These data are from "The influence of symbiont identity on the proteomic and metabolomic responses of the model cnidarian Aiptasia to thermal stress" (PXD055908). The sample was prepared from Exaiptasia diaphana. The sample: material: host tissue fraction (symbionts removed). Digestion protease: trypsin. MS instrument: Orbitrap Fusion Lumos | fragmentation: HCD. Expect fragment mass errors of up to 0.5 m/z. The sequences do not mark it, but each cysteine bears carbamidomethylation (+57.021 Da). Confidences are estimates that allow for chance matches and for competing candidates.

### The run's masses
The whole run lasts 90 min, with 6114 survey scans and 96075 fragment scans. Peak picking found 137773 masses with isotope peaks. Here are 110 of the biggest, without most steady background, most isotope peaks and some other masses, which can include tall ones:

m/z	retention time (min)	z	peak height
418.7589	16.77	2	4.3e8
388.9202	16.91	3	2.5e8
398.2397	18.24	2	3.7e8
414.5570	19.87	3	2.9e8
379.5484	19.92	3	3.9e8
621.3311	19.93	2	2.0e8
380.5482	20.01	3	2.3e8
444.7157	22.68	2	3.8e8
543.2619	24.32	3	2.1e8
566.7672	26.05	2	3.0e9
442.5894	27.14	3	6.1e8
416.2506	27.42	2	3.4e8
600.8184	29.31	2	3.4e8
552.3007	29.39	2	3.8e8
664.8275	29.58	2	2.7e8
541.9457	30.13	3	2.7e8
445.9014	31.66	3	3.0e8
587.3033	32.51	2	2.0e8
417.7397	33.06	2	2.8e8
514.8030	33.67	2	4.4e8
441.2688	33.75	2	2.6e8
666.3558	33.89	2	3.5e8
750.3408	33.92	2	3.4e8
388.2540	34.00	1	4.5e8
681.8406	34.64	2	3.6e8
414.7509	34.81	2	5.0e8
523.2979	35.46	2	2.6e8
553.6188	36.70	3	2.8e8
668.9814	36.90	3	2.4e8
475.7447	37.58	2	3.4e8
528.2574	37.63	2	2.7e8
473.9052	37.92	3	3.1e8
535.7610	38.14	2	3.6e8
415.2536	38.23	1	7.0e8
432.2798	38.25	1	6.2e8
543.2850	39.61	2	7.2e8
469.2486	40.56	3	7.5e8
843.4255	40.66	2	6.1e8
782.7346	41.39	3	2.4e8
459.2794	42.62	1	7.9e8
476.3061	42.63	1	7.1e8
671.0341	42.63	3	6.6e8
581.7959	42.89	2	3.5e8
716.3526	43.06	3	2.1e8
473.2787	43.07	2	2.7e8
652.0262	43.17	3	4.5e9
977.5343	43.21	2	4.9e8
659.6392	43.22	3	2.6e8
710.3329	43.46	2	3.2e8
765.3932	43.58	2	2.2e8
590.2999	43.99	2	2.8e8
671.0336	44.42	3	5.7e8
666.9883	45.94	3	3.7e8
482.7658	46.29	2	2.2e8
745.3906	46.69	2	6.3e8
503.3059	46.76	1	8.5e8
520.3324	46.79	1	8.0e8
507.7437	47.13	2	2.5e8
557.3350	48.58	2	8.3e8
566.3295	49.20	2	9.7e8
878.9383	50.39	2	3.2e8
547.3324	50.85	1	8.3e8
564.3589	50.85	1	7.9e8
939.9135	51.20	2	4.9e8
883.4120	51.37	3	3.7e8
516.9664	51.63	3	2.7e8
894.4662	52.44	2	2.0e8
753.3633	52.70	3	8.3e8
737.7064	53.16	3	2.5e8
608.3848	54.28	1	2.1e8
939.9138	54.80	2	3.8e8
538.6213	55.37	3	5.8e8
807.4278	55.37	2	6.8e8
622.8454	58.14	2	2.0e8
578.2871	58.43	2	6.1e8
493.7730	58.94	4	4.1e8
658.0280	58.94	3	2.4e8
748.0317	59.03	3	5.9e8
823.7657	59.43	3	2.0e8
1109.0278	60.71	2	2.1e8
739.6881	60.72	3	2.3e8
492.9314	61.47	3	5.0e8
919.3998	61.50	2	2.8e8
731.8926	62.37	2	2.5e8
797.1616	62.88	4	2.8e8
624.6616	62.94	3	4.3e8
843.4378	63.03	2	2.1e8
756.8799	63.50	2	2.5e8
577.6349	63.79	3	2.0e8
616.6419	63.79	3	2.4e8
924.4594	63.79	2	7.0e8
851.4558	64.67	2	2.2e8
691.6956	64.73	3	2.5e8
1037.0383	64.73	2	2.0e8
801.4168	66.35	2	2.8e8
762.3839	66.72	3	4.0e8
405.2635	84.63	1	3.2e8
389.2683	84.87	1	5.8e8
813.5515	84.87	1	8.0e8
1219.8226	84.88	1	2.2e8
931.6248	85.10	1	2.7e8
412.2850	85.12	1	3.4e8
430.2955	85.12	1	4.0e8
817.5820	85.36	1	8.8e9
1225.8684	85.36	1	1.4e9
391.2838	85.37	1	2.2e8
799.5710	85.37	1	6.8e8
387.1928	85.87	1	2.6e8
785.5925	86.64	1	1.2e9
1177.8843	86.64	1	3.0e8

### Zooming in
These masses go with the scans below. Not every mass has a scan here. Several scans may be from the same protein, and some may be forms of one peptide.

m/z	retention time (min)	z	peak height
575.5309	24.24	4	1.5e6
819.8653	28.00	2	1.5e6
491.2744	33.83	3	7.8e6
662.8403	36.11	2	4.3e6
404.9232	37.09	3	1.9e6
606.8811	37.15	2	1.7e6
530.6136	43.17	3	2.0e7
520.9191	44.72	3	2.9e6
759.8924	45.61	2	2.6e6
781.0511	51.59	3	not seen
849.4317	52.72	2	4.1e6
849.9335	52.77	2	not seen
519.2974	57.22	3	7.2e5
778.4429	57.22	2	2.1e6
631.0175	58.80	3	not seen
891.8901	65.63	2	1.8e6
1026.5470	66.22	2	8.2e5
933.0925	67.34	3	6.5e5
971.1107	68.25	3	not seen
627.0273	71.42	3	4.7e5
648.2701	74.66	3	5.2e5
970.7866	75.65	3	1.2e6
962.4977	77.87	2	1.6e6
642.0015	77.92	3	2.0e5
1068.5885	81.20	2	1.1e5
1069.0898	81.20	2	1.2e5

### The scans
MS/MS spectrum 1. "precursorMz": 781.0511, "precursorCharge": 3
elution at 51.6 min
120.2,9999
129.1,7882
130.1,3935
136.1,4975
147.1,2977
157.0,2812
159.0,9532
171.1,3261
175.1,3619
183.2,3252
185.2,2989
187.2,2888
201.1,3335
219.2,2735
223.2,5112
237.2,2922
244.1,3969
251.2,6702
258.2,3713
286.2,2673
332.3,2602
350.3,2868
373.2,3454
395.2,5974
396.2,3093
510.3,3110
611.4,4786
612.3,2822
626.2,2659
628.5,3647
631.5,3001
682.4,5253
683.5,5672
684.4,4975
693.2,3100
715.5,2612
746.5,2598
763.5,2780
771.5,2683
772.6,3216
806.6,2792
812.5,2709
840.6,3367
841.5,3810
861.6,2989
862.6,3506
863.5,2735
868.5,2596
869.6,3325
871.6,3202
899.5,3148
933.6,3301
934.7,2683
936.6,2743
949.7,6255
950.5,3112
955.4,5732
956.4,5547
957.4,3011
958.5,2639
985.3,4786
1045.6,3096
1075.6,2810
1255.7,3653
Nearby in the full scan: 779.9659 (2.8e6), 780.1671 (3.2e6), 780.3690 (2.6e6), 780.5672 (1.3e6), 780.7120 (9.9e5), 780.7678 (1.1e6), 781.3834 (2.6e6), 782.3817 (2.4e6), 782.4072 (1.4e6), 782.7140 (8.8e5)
Best candidate: GEWAGVELDEPLGKNDGAVAGTR
Estimated confidence: 99%
Not ruled out: none close
Source protein: CAP-Gly domain-containing protein (A0A913WSX0)
Assignments: 175.1 = y1, 631.5 = y7, 746.5 = y8, 1045.6 = y11, 1255.7 = y13, 628.5 = y13++, 693.2 = y14++, 871.6 = y17++, 949.7 = y19++, 985.3 = y20++, 187.2 = b2, 373.2 = b3, 157.0 = y1-H2O, 159.0 = immonium W

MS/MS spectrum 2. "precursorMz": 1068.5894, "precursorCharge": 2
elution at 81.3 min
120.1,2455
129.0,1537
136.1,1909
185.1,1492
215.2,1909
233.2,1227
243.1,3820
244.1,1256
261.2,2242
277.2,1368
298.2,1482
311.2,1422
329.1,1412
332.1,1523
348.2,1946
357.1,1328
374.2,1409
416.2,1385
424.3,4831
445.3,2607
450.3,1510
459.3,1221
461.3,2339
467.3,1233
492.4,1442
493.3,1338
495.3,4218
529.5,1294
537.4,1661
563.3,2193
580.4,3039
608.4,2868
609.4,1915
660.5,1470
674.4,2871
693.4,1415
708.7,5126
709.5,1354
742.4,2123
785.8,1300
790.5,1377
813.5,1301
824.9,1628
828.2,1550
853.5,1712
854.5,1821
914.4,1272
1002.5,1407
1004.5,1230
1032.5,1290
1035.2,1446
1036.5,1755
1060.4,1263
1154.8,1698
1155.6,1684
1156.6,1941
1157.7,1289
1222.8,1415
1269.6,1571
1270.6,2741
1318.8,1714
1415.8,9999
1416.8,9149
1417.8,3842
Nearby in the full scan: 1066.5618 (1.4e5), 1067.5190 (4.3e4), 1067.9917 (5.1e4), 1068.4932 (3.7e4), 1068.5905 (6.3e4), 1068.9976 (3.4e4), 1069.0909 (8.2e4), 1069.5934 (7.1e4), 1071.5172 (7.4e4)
Best candidate: LFYLALPPSVFVDATQNIK
Estimated confidence: 99%
Not ruled out: none close
Source protein: glucose-6-phosphate dehydrogenase (NADP(+)) (A0A913XSL9)
Assignments: 374.2 = y3, 674.4 = y6, 1318.8 = y12, 1415.8 = y13, 708.7 = y13++, 261.2 = b2, 424.3 = b3, 537.4 = b4, 608.4 = b5, 1002.5 = b9, 243.1 = b2-H2O, 233.2 = a2, 580.4 = a5, 693.4 = a6, 790.5 = a7, 120.1 = immonium F, 136.1 = immonium Y, 1416.8 = y13 M+1

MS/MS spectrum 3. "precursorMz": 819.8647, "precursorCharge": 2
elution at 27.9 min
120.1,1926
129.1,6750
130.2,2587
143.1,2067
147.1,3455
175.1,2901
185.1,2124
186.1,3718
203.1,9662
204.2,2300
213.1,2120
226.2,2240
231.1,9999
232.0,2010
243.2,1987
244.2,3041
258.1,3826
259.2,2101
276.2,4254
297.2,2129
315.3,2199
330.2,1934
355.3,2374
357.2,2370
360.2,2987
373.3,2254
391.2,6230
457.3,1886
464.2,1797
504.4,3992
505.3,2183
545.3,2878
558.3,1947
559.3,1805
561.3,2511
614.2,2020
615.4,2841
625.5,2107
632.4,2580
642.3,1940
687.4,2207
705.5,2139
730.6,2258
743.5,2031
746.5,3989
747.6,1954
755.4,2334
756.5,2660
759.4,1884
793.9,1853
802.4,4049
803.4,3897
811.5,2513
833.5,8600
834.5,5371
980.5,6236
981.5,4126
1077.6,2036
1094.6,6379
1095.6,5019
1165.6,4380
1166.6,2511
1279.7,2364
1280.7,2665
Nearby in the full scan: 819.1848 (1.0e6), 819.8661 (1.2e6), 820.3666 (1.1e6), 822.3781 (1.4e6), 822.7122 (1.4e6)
Best candidate: TEENANFSNQLDEK
Estimated confidence: 99%
Not ruled out: none close
Source protein: CAP-Gly domain-containing protein (A0A913WSX0)
Assignments: 147.1 = y1, 276.2 = y2, 391.2 = y3, 504.4 = y4, 632.4 = y5, 746.5 = y6, 833.5 = y7, 980.5 = y8, 1094.6 = y9, 1165.6 = y10, 1279.7 = y11, 231.1 = b2, 360.2 = b3, 545.3 = b5, 129.1 = y1-H2O, 373.3 = y3-H2O, 615.4 = y5-NH3, 1077.6 = y9-NH3, 213.1 = b2-H2O, 457.3 = b4-NH3, 642.3 = b6-NH3, 203.1 = a2, 120.1 = immonium F, 747.6 = y6 M+1, 834.5 = y7 M+1, 981.5 = y8 M+1, 1095.6 = y9 M+1, 1166.6 = y10 M+1

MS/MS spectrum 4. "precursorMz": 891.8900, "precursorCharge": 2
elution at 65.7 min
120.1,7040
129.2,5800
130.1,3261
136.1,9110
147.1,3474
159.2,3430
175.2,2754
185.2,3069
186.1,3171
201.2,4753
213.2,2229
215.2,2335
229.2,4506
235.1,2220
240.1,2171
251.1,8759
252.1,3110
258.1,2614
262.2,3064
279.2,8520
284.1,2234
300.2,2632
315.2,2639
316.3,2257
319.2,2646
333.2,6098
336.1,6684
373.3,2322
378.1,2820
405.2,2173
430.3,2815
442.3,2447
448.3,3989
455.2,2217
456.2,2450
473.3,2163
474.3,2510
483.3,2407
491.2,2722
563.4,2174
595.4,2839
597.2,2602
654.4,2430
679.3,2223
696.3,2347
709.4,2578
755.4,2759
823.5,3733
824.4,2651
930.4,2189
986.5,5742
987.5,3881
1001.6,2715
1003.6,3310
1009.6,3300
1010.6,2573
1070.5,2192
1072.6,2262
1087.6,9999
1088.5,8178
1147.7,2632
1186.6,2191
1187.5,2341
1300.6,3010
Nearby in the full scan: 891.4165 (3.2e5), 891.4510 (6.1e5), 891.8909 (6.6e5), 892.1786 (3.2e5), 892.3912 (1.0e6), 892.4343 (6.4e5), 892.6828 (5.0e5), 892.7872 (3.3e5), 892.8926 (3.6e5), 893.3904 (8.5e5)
Best candidate: DYGFNVTYNNFDWK
Estimated confidence: 99%
Not ruled out: none close
Source protein: Uncharacterized protein (A0A913YHJ1)
Assignments: 147.1 = y1, 333.2 = y2, 448.3 = y3, 595.4 = y4, 709.4 = y5, 823.5 = y6, 986.5 = y7, 1087.6 = y8, 1186.6 = y9, 1300.6 = y10, 279.2 = b2, 336.1 = b3, 483.3 = b4, 597.2 = b5, 696.3 = b6, 129.2 = y1-H2O, 315.2 = y2-H2O, 430.3 = y3-H2O, 1070.5 = y8-NH3, 679.3 = b6-NH3, 251.1 = a2, 455.2 = a4, 120.1 = immonium F, 136.1 = immonium Y, 159.2 = immonium W, 987.5 = y7 M+1, 1088.5 = y8 M+1

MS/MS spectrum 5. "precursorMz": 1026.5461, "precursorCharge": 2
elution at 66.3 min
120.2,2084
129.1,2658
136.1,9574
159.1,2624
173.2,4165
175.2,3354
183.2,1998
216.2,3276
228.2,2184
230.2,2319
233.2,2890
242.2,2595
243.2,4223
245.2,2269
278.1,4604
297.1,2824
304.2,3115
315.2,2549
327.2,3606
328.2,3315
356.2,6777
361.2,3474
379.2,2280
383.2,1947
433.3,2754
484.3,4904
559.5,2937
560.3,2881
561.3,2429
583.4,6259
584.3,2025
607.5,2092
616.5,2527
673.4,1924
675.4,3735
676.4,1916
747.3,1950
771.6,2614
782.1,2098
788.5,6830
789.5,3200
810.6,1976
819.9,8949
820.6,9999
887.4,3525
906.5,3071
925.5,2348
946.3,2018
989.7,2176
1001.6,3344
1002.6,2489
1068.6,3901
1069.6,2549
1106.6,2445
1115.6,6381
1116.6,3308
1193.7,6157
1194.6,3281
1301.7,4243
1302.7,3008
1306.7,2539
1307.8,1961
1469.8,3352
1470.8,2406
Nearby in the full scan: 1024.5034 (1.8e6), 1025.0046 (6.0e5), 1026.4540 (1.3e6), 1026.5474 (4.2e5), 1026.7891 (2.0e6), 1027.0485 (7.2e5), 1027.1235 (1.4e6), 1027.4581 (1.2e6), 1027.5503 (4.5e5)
Best candidate: [Acetyl]-AEIQVYISSISSSQEIKK
Estimated confidence: 99%
Not ruled out: none close
Source protein: SH3 domain-binding glutamic acid-rich-like protein 3 (A0A913X8Y3)
Assignments: 906.5 = y8, 1106.6 = y10, 1193.7 = y11, 1306.7 = y12, 1469.8 = y13, 243.2 = b2, 356.2 = b3, 484.3 = b4, 583.4 = b5, 129.1 = y1-H2O, 136.1 = immonium Y, 584.3 = b5 M+1, 1194.6 = y11 M+1, 1307.8 = y12 M+1, 1470.8 = y13 M+1

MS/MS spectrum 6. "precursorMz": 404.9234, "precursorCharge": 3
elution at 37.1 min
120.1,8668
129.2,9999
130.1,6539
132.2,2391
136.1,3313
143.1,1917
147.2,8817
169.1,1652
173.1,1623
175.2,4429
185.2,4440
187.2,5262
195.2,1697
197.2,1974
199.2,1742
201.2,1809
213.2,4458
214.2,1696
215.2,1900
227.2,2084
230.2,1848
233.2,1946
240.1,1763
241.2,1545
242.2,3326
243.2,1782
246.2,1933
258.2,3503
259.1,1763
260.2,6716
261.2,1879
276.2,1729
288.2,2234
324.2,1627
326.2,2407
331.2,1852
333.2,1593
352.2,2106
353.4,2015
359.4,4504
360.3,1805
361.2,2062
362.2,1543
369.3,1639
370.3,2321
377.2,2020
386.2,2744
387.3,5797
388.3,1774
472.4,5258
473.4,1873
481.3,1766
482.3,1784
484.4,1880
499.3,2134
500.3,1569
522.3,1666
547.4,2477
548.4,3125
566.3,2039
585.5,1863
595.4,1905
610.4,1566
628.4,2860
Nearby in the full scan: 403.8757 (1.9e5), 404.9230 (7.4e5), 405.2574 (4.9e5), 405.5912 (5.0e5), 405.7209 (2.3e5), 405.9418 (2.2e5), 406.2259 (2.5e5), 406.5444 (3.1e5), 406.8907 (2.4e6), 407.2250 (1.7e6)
Best candidate: KLQEEILVLK
Estimated confidence: 99%
Not ruled out: none close
Source protein: Leucine-rich repeat flightless-interacting protein 2 (A0A913YBF8)
Assignments: 147.2 = y1, 260.2 = y2, 359.4 = y3, 472.4 = y4, 585.5 = y5, 242.2 = b2, 370.3 = b3, 499.3 = b4, 628.4 = b5, 129.2 = y1-H2O, 481.3 = b4-H2O, 482.3 = b4-NH3, 610.4 = b5-H2O, 473.4 = y4 M+1

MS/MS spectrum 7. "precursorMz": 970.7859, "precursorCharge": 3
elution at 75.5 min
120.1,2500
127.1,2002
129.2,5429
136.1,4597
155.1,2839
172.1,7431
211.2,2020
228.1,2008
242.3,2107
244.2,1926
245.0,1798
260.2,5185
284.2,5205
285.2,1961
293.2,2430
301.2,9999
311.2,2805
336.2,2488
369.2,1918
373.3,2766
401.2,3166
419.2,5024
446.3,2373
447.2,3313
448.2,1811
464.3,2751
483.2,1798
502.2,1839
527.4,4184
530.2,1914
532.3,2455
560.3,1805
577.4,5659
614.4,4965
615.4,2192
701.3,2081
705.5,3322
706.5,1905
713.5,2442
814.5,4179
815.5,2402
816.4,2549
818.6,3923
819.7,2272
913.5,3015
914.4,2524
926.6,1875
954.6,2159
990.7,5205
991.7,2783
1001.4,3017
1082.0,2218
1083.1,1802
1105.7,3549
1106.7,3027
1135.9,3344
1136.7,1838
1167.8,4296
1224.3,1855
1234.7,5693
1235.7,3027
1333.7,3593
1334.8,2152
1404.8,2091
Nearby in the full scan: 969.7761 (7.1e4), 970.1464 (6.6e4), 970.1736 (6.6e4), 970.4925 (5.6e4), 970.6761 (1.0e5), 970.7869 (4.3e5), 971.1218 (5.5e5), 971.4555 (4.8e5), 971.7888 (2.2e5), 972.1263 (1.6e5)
Best candidate: GNEYLGDYM[Oxidation]AFDNAVEDGDIKGFLKL
Estimated confidence: 99%
Not ruled out: none close
Source protein: SH3 domain-binding glutamic acid-rich-like protein 3 (A0A913X8Y3)
Assignments: 260.2 = y2, 373.3 = y3, 577.4 = y5, 705.5 = y6, 818.6 = y7, 990.7 = y9, 1105.7 = y10, 1234.7 = y11, 1333.7 = y12, 1404.8 = y13, 926.6 = y17++, 1082.0 = y19++, 1224.3 = y22++, 816.4 = y22+++, 172.1 = b2, 301.2 = b3, 464.3 = b4, 530.2 = b9++, 242.3 = y2-H2O, 155.1 = b2-NH3, 284.2 = b3-NH3, 446.3 = b4-H2O, 447.2 = b4-NH3, 560.3 = b5-NH3 or y5-NH3, 1167.8 = y21++ or b21++, 120.1 = immonium F, 136.1 = immonium Y, 706.5 = y6 M+1, 819.7 = y7 M+1, 991.7 = y9 M+1, 1106.7 = y10 M+1, 1235.7 = y11 M+1, 1334.8 = y12 M+1

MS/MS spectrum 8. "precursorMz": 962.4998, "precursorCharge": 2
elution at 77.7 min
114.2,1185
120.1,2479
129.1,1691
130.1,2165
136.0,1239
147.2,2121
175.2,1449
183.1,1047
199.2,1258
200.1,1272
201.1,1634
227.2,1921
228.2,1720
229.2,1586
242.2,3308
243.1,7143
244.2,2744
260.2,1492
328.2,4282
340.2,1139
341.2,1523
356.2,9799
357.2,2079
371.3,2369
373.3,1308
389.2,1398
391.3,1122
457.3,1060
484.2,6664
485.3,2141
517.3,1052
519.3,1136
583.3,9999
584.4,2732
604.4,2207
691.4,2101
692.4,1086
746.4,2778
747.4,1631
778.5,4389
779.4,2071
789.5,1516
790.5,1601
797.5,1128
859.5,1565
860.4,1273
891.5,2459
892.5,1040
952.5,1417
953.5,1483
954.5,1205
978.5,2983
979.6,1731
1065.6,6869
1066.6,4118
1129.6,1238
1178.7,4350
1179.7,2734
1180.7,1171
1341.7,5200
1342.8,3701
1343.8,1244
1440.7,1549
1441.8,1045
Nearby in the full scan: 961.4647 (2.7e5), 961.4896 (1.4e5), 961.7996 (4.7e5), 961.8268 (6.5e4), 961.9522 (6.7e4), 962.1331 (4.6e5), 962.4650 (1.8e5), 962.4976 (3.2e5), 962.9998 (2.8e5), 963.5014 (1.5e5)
Compared with scan 5, this peptide measures about 128.09 Da lighter. Recurring here: that scan's b2, b3, b4 and b5. Shifted by that mass: that scan's y8 to 778.5 (y7 here), y10 to 978.5 (y9 here), y11 to 1065.6 (y10 here), y12 to 1178.7 (y11 here), y13 to 1341.7 (y12 here).
Best candidate: [Acetyl]-AEIQVYISSISSSQEIK
Estimated confidence: 99%
Not ruled out: none close
Source protein: SH3 domain-binding glutamic acid-rich-like protein 3 (A0A913X8Y3)
Assignments: 147.2 = y1, 260.2 = y2, 389.2 = y3, 517.3 = y4, 604.4 = y5, 691.4 = y6, 778.5 = y7, 891.5 = y8, 978.5 = y9, 1065.6 = y10, 1178.7 = y11, 1341.7 = y12, 1440.7 = y13, 114.2 = b1, 243.1 = b2, 356.2 = b3, 484.2 = b4, 583.3 = b5, 746.4 = b6, 859.5 = b7, 129.1 = y1-H2O, 130.1 = y1-NH3, 242.2 = y2-H2O, 371.3 = y3-H2O, 1129.6 = b10-NH3, 328.2 = a3, 953.5 = precursor-H2O++, 136.0 = immonium Y, 357.2 = b3 M+1, 485.3 = b4 M+1, 584.4 = b5 M+1, 692.4 = y6 M+1, 747.4 = b6 M+1, 779.4 = y7 M+1, 892.5 = y8 M+1, 979.6 = y9 M+1, 1066.6 = y10 M+1, 1179.7 = y11 M+1, 1342.8 = y12 M+1, 1441.8 = y13 M+1

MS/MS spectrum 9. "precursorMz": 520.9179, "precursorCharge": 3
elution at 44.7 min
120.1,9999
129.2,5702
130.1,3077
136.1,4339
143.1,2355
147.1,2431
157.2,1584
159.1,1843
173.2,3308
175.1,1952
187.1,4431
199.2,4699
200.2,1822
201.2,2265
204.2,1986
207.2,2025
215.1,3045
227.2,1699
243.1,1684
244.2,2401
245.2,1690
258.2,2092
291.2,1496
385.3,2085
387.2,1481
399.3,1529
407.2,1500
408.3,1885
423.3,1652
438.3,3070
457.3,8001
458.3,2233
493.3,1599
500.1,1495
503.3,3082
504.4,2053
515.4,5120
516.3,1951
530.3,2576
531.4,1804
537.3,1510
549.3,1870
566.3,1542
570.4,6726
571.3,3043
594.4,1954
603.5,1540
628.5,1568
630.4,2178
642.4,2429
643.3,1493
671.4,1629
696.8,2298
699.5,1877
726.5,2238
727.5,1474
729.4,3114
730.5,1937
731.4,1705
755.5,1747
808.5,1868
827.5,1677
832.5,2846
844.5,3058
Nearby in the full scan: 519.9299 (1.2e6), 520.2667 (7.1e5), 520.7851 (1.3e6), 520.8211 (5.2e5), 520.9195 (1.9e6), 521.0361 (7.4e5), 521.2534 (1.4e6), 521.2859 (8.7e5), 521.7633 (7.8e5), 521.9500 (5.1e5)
Best candidate: none found

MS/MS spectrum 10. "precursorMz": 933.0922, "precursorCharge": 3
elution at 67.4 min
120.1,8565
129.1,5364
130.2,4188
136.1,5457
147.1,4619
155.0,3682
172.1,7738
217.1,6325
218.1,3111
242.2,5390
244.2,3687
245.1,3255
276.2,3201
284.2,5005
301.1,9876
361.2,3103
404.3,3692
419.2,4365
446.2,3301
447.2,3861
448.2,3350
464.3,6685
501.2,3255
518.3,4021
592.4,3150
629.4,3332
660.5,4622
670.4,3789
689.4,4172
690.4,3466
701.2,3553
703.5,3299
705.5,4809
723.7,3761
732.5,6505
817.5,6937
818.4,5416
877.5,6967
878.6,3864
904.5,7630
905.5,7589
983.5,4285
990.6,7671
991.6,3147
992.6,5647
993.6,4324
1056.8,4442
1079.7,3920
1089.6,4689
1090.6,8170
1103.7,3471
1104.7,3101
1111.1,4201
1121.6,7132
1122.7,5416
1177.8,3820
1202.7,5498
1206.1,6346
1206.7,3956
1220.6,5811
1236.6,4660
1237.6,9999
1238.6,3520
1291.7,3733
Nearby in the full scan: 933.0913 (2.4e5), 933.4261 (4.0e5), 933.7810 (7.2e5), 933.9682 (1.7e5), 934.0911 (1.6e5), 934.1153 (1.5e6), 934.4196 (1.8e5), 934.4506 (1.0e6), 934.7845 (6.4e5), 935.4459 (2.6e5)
Against scan 7, the neutral mass is about 113.08 Da lighter. Shared peaks include that scan's b2 and b3. Shifted by that mass: that scan's y2 to 147.1 (y1 here), y5 to 464.3 (y4 here), y6 to 592.4 (y5 here), y7 to 705.5 (y6 here), y9 to 877.5 (y8 here).
Best candidate: GNEYLGDYM[Oxidation]AFDNAVEDGDIKGFLK
Estimated confidence: 98%
Not ruled out: none close
Source protein: SH3 domain-binding glutamic acid-rich-like protein 3 (A0A913X8Y3)
Assignments: 147.1 = y1, 464.3 = y4, 592.4 = y5, 705.5 = y6, 877.5 = y8, 992.6 = y9, 1121.6 = y10, 1220.6 = y11, 1291.7 = y12, 703.5 = y13++, 1111.1 = y20++, 172.1 = b2, 301.1 = b3, 1103.7 = b20++, 129.1 = y1-H2O, 242.2 = y2-H2O, 446.2 = b4-H2O or y4-H2O, 120.1 = immonium F, 136.1 = immonium Y, 878.6 = y8 M+1, 993.6 = y9 M+1, 1122.7 = y10 M+1

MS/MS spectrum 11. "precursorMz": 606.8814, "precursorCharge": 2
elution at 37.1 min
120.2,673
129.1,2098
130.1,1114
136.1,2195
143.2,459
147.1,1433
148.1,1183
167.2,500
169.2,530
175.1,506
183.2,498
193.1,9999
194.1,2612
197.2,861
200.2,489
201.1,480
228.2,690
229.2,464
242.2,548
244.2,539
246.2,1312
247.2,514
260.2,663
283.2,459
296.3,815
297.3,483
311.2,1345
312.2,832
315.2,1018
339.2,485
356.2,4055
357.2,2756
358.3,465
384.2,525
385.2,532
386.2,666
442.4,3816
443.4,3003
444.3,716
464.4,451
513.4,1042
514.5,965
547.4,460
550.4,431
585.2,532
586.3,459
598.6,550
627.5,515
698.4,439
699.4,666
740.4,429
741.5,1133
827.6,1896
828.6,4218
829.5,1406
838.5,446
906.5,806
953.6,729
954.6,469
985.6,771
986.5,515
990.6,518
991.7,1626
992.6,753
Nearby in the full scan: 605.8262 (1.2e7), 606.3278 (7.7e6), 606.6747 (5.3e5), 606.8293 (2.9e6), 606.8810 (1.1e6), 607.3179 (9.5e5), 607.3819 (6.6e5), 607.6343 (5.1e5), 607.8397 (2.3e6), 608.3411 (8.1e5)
Best candidate: KLQEEILVLK
Estimated confidence: 85%
Not ruled out: none close
Source protein: Leucine-rich repeat flightless-interacting protein 2 (A0A913YBF8)
Assignments: 147.1 = y1, 260.2 = y2, 741.5 = b6, 129.1 = y1-H2O

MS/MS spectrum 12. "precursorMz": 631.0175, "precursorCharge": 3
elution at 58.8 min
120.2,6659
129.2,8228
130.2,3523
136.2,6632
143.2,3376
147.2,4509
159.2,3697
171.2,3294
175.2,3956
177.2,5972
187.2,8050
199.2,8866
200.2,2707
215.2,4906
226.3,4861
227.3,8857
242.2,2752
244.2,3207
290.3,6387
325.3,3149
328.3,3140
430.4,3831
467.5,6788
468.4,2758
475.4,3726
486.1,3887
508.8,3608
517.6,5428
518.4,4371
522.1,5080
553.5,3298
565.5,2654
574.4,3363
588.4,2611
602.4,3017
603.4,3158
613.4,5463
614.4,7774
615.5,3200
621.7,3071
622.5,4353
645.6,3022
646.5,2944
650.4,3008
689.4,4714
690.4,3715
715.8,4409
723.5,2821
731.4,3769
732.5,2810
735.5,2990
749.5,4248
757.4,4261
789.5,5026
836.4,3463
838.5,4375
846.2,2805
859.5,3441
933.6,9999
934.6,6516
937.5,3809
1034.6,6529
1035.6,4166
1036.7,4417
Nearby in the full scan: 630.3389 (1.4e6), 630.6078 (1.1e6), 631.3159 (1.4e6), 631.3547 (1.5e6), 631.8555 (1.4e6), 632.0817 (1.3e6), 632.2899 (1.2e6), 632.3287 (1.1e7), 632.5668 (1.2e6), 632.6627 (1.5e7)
Best candidate: AHISLQVVALQEALQDR
Estimated confidence: 99%
Not ruled out: none close
Source protein: CAP-Gly domain-containing protein (A0A913WSX0)
Assignments: 175.2 = y1, 290.3 = y2, 602.4 = y5, 731.4 = y6, 859.5 = y7, 621.7 = y11++, 650.4 = b6, 749.5 = b7, 645.6 = b12++

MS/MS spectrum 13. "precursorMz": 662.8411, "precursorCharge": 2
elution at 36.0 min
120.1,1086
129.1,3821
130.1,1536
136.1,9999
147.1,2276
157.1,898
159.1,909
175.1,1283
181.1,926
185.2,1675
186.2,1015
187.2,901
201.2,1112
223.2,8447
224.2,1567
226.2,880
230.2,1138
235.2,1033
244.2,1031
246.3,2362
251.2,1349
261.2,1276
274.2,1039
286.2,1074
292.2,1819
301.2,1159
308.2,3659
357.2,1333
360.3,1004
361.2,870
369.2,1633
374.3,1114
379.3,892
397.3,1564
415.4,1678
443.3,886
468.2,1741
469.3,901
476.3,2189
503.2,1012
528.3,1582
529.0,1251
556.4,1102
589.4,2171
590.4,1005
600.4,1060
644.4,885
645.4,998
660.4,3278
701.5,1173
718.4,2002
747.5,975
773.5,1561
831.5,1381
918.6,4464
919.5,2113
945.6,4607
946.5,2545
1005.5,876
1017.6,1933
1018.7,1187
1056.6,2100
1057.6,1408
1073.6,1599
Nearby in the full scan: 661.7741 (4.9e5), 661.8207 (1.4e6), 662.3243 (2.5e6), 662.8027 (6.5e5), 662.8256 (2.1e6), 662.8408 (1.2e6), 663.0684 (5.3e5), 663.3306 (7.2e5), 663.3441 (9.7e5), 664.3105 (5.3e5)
Best candidate: SGYVSLNTELNK
Estimated confidence: 99%
Not ruled out: none close
Source protein: glucose-6-phosphate dehydrogenase (NADP(+)) (A0A913XSL9)
Assignments: 147.1 = y1, 261.2 = y2, 374.3 = y3, 503.2 = y4, 718.4 = y6, 831.5 = y7, 918.6 = y8, 1017.6 = y9, 308.2 = b3, 129.1 = y1-H2O, 244.2 = y2-NH3, 476.3 = b5-H2O, 589.4 = b6-H2O, 379.3 = a4, 136.1 = immonium Y, 590.4 = b6-H2O M+1, 919.5 = y8 M+1, 1018.7 = y9 M+1

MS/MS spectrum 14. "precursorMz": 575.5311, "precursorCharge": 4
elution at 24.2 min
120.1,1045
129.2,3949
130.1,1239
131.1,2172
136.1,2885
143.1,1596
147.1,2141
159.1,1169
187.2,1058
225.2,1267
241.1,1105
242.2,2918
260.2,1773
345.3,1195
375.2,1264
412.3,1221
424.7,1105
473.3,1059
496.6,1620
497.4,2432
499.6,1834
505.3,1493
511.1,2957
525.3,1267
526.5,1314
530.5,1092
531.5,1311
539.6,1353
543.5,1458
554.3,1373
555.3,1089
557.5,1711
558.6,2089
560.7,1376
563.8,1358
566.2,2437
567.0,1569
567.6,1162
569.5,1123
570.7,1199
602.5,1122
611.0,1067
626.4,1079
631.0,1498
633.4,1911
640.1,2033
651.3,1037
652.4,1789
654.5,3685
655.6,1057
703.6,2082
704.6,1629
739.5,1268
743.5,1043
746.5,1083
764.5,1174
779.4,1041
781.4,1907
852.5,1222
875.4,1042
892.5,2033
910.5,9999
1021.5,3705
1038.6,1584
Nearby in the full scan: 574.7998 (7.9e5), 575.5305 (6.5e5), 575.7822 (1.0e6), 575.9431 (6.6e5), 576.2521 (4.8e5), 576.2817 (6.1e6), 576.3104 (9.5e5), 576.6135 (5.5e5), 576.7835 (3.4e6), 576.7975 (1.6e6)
Best candidate: YKTQAETAVSTEDELKSENR
Estimated confidence: 99%
Not ruled out: none close
Source protein: Leucine-rich repeat flightless-interacting protein 2 (A0A913YBF8)
Assignments: 505.3 = y4, 633.4 = y5, 746.5 = y6, 875.4 = y7, 611.0 = y10++, 654.5 = y11++, 739.5 = y13++, 375.2 = b3-H2O, 136.1 = immonium Y

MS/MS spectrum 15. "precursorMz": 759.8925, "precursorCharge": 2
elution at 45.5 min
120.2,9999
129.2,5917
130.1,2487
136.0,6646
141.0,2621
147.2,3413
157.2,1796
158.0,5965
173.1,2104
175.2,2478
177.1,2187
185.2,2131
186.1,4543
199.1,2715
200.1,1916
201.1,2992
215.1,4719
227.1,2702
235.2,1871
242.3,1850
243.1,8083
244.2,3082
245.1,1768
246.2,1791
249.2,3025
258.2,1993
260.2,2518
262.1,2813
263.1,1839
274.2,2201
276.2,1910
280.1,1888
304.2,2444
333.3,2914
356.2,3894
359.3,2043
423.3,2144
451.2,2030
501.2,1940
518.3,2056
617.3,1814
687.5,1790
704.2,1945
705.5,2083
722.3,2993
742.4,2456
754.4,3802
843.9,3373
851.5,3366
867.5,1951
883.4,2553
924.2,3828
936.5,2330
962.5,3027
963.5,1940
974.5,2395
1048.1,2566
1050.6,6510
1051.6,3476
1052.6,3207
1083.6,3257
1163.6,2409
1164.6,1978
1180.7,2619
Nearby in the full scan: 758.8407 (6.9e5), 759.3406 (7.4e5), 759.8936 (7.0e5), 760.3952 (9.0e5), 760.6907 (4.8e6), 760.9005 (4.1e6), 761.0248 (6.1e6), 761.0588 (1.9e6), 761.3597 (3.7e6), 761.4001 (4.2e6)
Best candidate: ELLIAQEGFNQEK
Estimated confidence: 99%
Not ruled out: none close
Source protein: Shootin-1 (A0A913WSD3)
Assignments: 147.2 = y1, 276.2 = y2, 518.3 = y4, 722.3 = y6, 851.5 = y7, 1050.6 = y9, 1163.6 = y10, 243.1 = b2, 356.2 = b3, 129.2 = y1-H2O, 258.2 = y2-H2O, 451.2 = b4-H2O, 215.1 = a2, 120.2 = immonium F, 1051.6 = y9 M+1, 1164.6 = y10 M+1

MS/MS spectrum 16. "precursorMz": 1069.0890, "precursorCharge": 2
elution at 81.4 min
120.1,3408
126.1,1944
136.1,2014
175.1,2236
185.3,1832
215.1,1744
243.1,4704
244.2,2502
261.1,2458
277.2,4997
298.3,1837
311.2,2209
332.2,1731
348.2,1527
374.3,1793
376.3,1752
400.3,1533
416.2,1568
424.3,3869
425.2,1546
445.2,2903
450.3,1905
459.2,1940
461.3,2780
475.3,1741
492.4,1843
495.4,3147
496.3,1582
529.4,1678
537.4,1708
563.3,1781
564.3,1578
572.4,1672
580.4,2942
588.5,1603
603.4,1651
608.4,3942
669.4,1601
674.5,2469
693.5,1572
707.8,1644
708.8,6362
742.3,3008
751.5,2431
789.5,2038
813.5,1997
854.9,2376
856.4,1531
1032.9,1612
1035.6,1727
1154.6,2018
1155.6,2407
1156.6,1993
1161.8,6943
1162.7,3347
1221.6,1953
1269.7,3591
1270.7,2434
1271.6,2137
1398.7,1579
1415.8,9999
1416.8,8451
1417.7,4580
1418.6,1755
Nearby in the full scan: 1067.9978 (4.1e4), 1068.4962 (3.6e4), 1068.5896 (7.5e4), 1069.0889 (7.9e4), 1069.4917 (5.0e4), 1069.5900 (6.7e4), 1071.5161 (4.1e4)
Best candidate: LFYLALPPSVFVDATQNIK via the M+1 peak
Estimated confidence: 99%
Not ruled out: none close
Source protein: glucose-6-phosphate dehydrogenase (NADP(+)) (A0A913XSL9)
Assignments: 374.3 = y3, 603.4 = y5, 674.5 = y6, 789.5 = y7, 1035.6 = y9, 1221.6 = y11, 1415.8 = y13, 708.8 = y13++, 261.1 = b2, 424.3 = b3, 537.4 = b4, 608.4 = b5, 243.1 = b2-H2O, 580.4 = a5, 693.5 = a6, 120.1 = immonium F, 136.1 = immonium Y, 425.2 = b3 M+1, 1416.8 = y13 M+1

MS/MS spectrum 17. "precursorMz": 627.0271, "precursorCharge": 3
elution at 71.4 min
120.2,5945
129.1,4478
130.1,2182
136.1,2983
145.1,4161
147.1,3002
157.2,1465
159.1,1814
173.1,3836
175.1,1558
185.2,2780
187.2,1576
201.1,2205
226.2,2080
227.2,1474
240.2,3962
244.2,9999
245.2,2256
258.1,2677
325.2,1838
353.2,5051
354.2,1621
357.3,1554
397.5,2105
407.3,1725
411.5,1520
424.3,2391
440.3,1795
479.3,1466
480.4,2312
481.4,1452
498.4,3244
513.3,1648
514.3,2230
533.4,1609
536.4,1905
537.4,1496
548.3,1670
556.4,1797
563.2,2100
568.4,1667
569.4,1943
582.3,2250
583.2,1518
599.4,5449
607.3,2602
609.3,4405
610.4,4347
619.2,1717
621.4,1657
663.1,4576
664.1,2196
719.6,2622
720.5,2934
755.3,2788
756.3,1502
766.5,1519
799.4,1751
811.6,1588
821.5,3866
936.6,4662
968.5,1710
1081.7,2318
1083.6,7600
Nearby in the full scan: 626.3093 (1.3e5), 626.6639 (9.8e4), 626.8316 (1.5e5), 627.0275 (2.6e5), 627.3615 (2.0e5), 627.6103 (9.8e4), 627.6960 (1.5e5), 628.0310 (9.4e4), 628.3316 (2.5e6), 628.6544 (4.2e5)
Best candidate: EQLAIAEFAHSLLVIPK
Estimated confidence: 99%
Not ruled out: none close
Source protein: T-complex protein 1 subunit alpha (A0A913WX05)
Assignments: 147.1 = y1, 244.2 = y2, 357.3 = y3, 569.4 = y5, 563.2 = y10++, 663.1 = y12++, 719.6 = y13++, 811.6 = y15++, 258.1 = b2, 599.4 = b11++, 129.1 = y1-H2O, 226.2 = y2-H2O, 240.2 = b2-H2O, 353.2 = b3-H2O, 424.3 = b4-H2O, 609.3 = b6-NH3, 480.4 = y13+++ or y9-H2O++, 755.3 = b7 or y14++, 621.4 = precursor-H2O+++, 120.2 = immonium F

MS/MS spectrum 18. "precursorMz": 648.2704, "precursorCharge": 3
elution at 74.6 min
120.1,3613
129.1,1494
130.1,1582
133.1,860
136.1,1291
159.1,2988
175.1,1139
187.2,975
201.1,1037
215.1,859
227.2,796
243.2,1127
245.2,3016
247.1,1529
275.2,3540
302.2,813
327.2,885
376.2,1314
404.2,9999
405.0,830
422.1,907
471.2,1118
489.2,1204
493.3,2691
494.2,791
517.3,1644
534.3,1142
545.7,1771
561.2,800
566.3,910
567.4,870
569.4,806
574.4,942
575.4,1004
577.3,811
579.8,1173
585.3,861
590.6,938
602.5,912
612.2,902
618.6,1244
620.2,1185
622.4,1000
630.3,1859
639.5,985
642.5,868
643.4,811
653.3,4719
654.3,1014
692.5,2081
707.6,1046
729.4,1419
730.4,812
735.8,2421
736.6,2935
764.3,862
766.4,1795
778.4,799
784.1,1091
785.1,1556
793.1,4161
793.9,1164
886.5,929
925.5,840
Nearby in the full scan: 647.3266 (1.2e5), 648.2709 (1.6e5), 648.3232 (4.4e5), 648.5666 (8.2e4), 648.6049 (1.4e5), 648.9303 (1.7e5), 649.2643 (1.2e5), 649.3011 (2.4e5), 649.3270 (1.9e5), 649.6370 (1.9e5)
Best candidate: not identified

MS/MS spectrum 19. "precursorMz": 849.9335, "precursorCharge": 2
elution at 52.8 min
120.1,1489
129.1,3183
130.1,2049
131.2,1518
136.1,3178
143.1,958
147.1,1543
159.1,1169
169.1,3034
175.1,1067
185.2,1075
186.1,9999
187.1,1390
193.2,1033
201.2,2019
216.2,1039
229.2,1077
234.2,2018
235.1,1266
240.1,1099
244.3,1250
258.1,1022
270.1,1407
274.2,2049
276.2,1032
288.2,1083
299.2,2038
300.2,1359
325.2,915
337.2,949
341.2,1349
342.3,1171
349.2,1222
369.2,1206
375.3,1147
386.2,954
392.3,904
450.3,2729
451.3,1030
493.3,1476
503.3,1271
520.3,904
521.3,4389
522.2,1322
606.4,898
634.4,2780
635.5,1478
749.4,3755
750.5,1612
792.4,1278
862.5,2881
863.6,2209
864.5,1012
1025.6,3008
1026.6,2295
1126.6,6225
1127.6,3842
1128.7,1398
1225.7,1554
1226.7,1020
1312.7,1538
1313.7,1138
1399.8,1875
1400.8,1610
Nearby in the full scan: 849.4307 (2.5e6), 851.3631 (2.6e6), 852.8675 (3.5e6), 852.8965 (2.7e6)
Best candidate: GQLSSVTYIDIATDSK via the M+1 peak
Estimated confidence: 99%
Not ruled out: none close
Source protein: SH3 domain-binding glutamic acid-rich-like protein 3 (A0A913X8Y3)
Assignments: 147.1 = y1, 234.2 = y2, 349.2 = y3, 450.3 = y4, 521.3 = y5, 634.4 = y6, 749.4 = y7, 862.5 = y8, 1025.6 = y9, 1126.6 = y10, 1225.7 = y11, 1312.7 = y12, 1399.8 = y13, 186.1 = b2, 299.2 = b3, 386.2 = b4, 129.1 = y1-H2O, 216.2 = y2-H2O, 503.3 = y5-H2O, 169.1 = b2-NH3, 369.2 = b4-NH3, 136.1 = immonium Y, 451.3 = y4 M+1, 522.2 = y5 M+1, 635.5 = y6 M+1, 750.5 = y7 M+1, 1026.6 = y9 M+1, 1127.6 = y10 M+1, 1226.7 = y11 M+1, 1313.7 = y12 M+1, 1400.8 = y13 M+1

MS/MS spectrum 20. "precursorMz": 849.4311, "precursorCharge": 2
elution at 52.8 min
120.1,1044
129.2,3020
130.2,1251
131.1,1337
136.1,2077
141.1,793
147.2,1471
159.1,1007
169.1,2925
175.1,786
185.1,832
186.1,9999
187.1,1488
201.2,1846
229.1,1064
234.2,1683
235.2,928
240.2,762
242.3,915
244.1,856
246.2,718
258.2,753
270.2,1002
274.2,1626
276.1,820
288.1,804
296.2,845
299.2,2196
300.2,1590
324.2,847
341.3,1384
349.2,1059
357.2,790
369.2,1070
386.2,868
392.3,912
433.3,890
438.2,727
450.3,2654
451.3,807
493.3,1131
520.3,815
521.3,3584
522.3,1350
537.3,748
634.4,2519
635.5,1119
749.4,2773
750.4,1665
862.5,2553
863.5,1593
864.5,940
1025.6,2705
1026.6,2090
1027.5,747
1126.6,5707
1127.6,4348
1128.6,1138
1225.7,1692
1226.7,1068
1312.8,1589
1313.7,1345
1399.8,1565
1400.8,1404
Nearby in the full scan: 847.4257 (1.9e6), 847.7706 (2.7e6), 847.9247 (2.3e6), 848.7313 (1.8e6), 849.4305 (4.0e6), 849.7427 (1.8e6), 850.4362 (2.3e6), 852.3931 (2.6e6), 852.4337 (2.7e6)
Best candidate: GQLSSVTYIDIATDSK
Estimated confidence: 99%
Not ruled out: none close
Source protein: SH3 domain-binding glutamic acid-rich-like protein 3 (A0A913X8Y3)
Assignments: 147.2 = y1, 234.2 = y2, 349.2 = y3, 450.3 = y4, 521.3 = y5, 634.4 = y6, 749.4 = y7, 862.5 = y8, 1025.6 = y9, 1126.6 = y10, 1225.7 = y11, 1312.8 = y12, 1399.8 = y13, 186.1 = b2, 299.2 = b3, 386.2 = b4, 129.2 = y1-H2O, 433.3 = y4-NH3, 169.1 = b2-NH3, 369.2 = b4-NH3, 136.1 = immonium Y, 451.3 = y4 M+1, 522.3 = y5 M+1, 635.5 = y6 M+1, 750.4 = y7 M+1, 863.5 = y8 M+1, 1026.6 = y9 M+1, 1127.6 = y10 M+1, 1226.7 = y11 M+1, 1313.7 = y12 M+1, 1400.8 = y13 M+1

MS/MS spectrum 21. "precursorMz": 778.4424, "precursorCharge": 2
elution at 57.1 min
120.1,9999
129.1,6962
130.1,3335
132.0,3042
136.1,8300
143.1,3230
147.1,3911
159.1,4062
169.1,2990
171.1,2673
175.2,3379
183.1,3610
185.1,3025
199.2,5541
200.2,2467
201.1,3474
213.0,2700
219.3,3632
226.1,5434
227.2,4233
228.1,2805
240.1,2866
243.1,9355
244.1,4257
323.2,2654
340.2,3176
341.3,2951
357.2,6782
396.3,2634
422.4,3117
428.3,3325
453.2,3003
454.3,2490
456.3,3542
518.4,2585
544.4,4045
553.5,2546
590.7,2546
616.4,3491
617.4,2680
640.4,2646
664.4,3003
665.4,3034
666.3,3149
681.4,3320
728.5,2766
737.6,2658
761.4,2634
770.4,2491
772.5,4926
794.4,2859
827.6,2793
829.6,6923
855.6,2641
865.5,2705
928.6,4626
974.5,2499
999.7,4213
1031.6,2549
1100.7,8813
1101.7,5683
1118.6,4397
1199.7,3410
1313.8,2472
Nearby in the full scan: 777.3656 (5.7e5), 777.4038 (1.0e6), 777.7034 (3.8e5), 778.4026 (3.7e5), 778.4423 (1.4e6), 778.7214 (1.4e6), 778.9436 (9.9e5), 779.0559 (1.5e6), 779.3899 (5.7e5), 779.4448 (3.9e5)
Best candidate: NQNVTAVTAIANIVK
Estimated confidence: 99%
Not ruled out: none close
Source protein: T-complex protein 1 subunit alpha (A0A913WX05)
Assignments: 147.1 = y1, 544.4 = y5, 728.5 = y7, 829.6 = y8, 928.6 = y9, 999.7 = y10, 1100.7 = y11, 1199.7 = y12, 1313.8 = y13, 243.1 = b2, 357.2 = b3, 456.3 = b4, 129.1 = y1-H2O, 640.4 = y6-NH3, 226.1 = b2-NH3, 340.2 = b3-NH3, 1101.7 = y11 M+1

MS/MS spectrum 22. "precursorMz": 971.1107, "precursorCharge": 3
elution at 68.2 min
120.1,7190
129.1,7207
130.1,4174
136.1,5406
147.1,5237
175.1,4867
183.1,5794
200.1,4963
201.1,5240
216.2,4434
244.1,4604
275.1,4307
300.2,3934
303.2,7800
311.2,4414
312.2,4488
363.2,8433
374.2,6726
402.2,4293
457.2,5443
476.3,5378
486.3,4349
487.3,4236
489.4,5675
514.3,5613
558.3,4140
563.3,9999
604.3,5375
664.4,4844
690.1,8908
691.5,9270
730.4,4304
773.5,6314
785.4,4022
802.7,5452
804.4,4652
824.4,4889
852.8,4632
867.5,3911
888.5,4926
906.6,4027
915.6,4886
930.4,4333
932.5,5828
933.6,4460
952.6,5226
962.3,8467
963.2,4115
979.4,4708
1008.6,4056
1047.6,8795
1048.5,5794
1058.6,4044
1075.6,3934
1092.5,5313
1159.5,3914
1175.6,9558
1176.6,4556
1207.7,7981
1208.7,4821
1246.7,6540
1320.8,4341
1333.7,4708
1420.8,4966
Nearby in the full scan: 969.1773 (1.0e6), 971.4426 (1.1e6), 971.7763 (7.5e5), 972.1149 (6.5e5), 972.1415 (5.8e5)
Best candidate: SDAQSCNSELSQALSSAQDQIQSLSEK
Estimated confidence: 99%
Not ruled out: none close
Source protein: CAP-Gly domain-containing protein (A0A913WSX0)
Assignments: 147.1 = y1, 363.2 = y3, 476.3 = y4, 563.3 = y5, 691.5 = y6, 804.4 = y7, 932.5 = y8, 1047.6 = y9, 1175.6 = y10, 1246.7 = y11, 1333.7 = y12, 1420.8 = y13, 402.2 = b4, 979.4 = b9, 1092.5 = b10, 690.1 = b13++, 129.1 = y1-H2O, 175.1 = a2, 933.6 = y8 M+1, 1048.5 = y9 M+1, 1176.6 = y10 M+1

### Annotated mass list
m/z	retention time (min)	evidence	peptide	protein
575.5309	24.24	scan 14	YKTQAETAVSTEDELKSENR	Leucine-rich repeat flightless-interacting protein 2 (A0A913YBF8)
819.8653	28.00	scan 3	TEENANFSNQLDEK	CAP-Gly domain-containing protein (A0A913WSX0)
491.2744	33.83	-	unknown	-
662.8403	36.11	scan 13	SGYVSLNTELNK	glucose-6-phosphate dehydrogenase (NADP(+)) (A0A913XSL9)
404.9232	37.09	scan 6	KLQEEILVLK	Leucine-rich repeat flightless-interacting protein 2 (A0A913YBF8)
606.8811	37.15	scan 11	KLQEEILVLK	Leucine-rich repeat flightless-interacting protein 2 (A0A913YBF8)
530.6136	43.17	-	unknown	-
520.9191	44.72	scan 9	unknown	-
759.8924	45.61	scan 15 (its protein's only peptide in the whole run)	ELLIAQEGFNQEK	Shootin-1 (A0A913WSD3) (rests on one peptide)
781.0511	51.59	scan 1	GEWAGVELDEPLGKNDGAVAGTR	CAP-Gly domain-containing protein (A0A913WSX0)
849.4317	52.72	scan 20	GQLSSVTYIDIATDSK	SH3 domain-binding glutamic acid-rich-like protein 3 (A0A913X8Y3)
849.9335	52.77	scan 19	GQLSSVTYIDIATDSK via the M+1 peak	SH3 domain-binding glutamic acid-rich-like protein 3 (A0A913X8Y3)
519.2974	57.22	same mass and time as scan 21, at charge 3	NQNVTAVTAIANIVK	T-complex protein 1 subunit alpha (A0A913WX05)
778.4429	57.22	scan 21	NQNVTAVTAIANIVK	T-complex protein 1 subunit alpha (A0A913WX05)
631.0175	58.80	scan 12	AHISLQVVALQEALQDR	CAP-Gly domain-containing protein (A0A913WSX0)
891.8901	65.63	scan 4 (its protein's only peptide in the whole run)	DYGFNVTYNNFDWK	Uncharacterized protein (A0A913YHJ1) (rests on one peptide)
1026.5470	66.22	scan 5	[Acetyl]-AEIQVYISSISSSQEIKK	SH3 domain-binding glutamic acid-rich-like protein 3 (A0A913X8Y3)
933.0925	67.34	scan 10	GNEYLGDYM[Oxidation]AFDNAVEDGDIKGFLK	SH3 domain-binding glutamic acid-rich-like protein 3 (A0A913X8Y3)
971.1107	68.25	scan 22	SDAQSCNSELSQALSSAQDQIQSLSEK	CAP-Gly domain-containing protein (A0A913WSX0)
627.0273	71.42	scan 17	EQLAIAEFAHSLLVIPK	T-complex protein 1 subunit alpha (A0A913WX05)
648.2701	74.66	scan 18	unknown	-
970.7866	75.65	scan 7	GNEYLGDYM[Oxidation]AFDNAVEDGDIKGFLKL	SH3 domain-binding glutamic acid-rich-like protein 3 (A0A913X8Y3)
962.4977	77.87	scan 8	[Acetyl]-AEIQVYISSISSSQEIK	SH3 domain-binding glutamic acid-rich-like protein 3 (A0A913X8Y3)
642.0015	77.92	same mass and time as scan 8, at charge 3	[Acetyl]-AEIQVYISSISSSQEIK	SH3 domain-binding glutamic acid-rich-like protein 3 (A0A913X8Y3)
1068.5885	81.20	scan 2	LFYLALPPSVFVDATQNIK	glucose-6-phosphate dehydrogenase (NADP(+)) (A0A913XSL9)
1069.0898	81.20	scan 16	LFYLALPPSVFVDATQNIK via the M+1 peak	glucose-6-phosphate dehydrogenase (NADP(+)) (A0A913XSL9)

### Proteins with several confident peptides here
- Scans 1, 3, 12 and 22: 4 peptides of CAP-Gly domain-containing protein (A0A913WSX0). These scans cover residues 268-290, 390-406, 795-808 and 1544-1570 of its 1773 residues.
- Scans 2, 13 and 16: 2 peptides of glucose-6-phosphate dehydrogenase (NADP(+)) (A0A913XSL9). These scans cover residues 128-139 and 149-167 of its 256 residues.
- Scans 5, 7, 8, 10, 19 and 20: 5 peptides of SH3 domain-binding glutamic acid-rich-like protein 3 (A0A913X8Y3). These scans cover residues 2-19, 34-49 and 71-96 of its 96 residues.
- Scans 6, 11 and 14: 2 peptides of Leucine-rich repeat flightless-interacting protein 2 (A0A913YBF8). These scans cover residues 264-273 and 329-348 of its 386 residues.
- Scans 17 and 21: 2 peptides of T-complex protein 1 subunit alpha (A0A913WX05). These scans cover residues 25-39 and 440-456 of its 559 residues.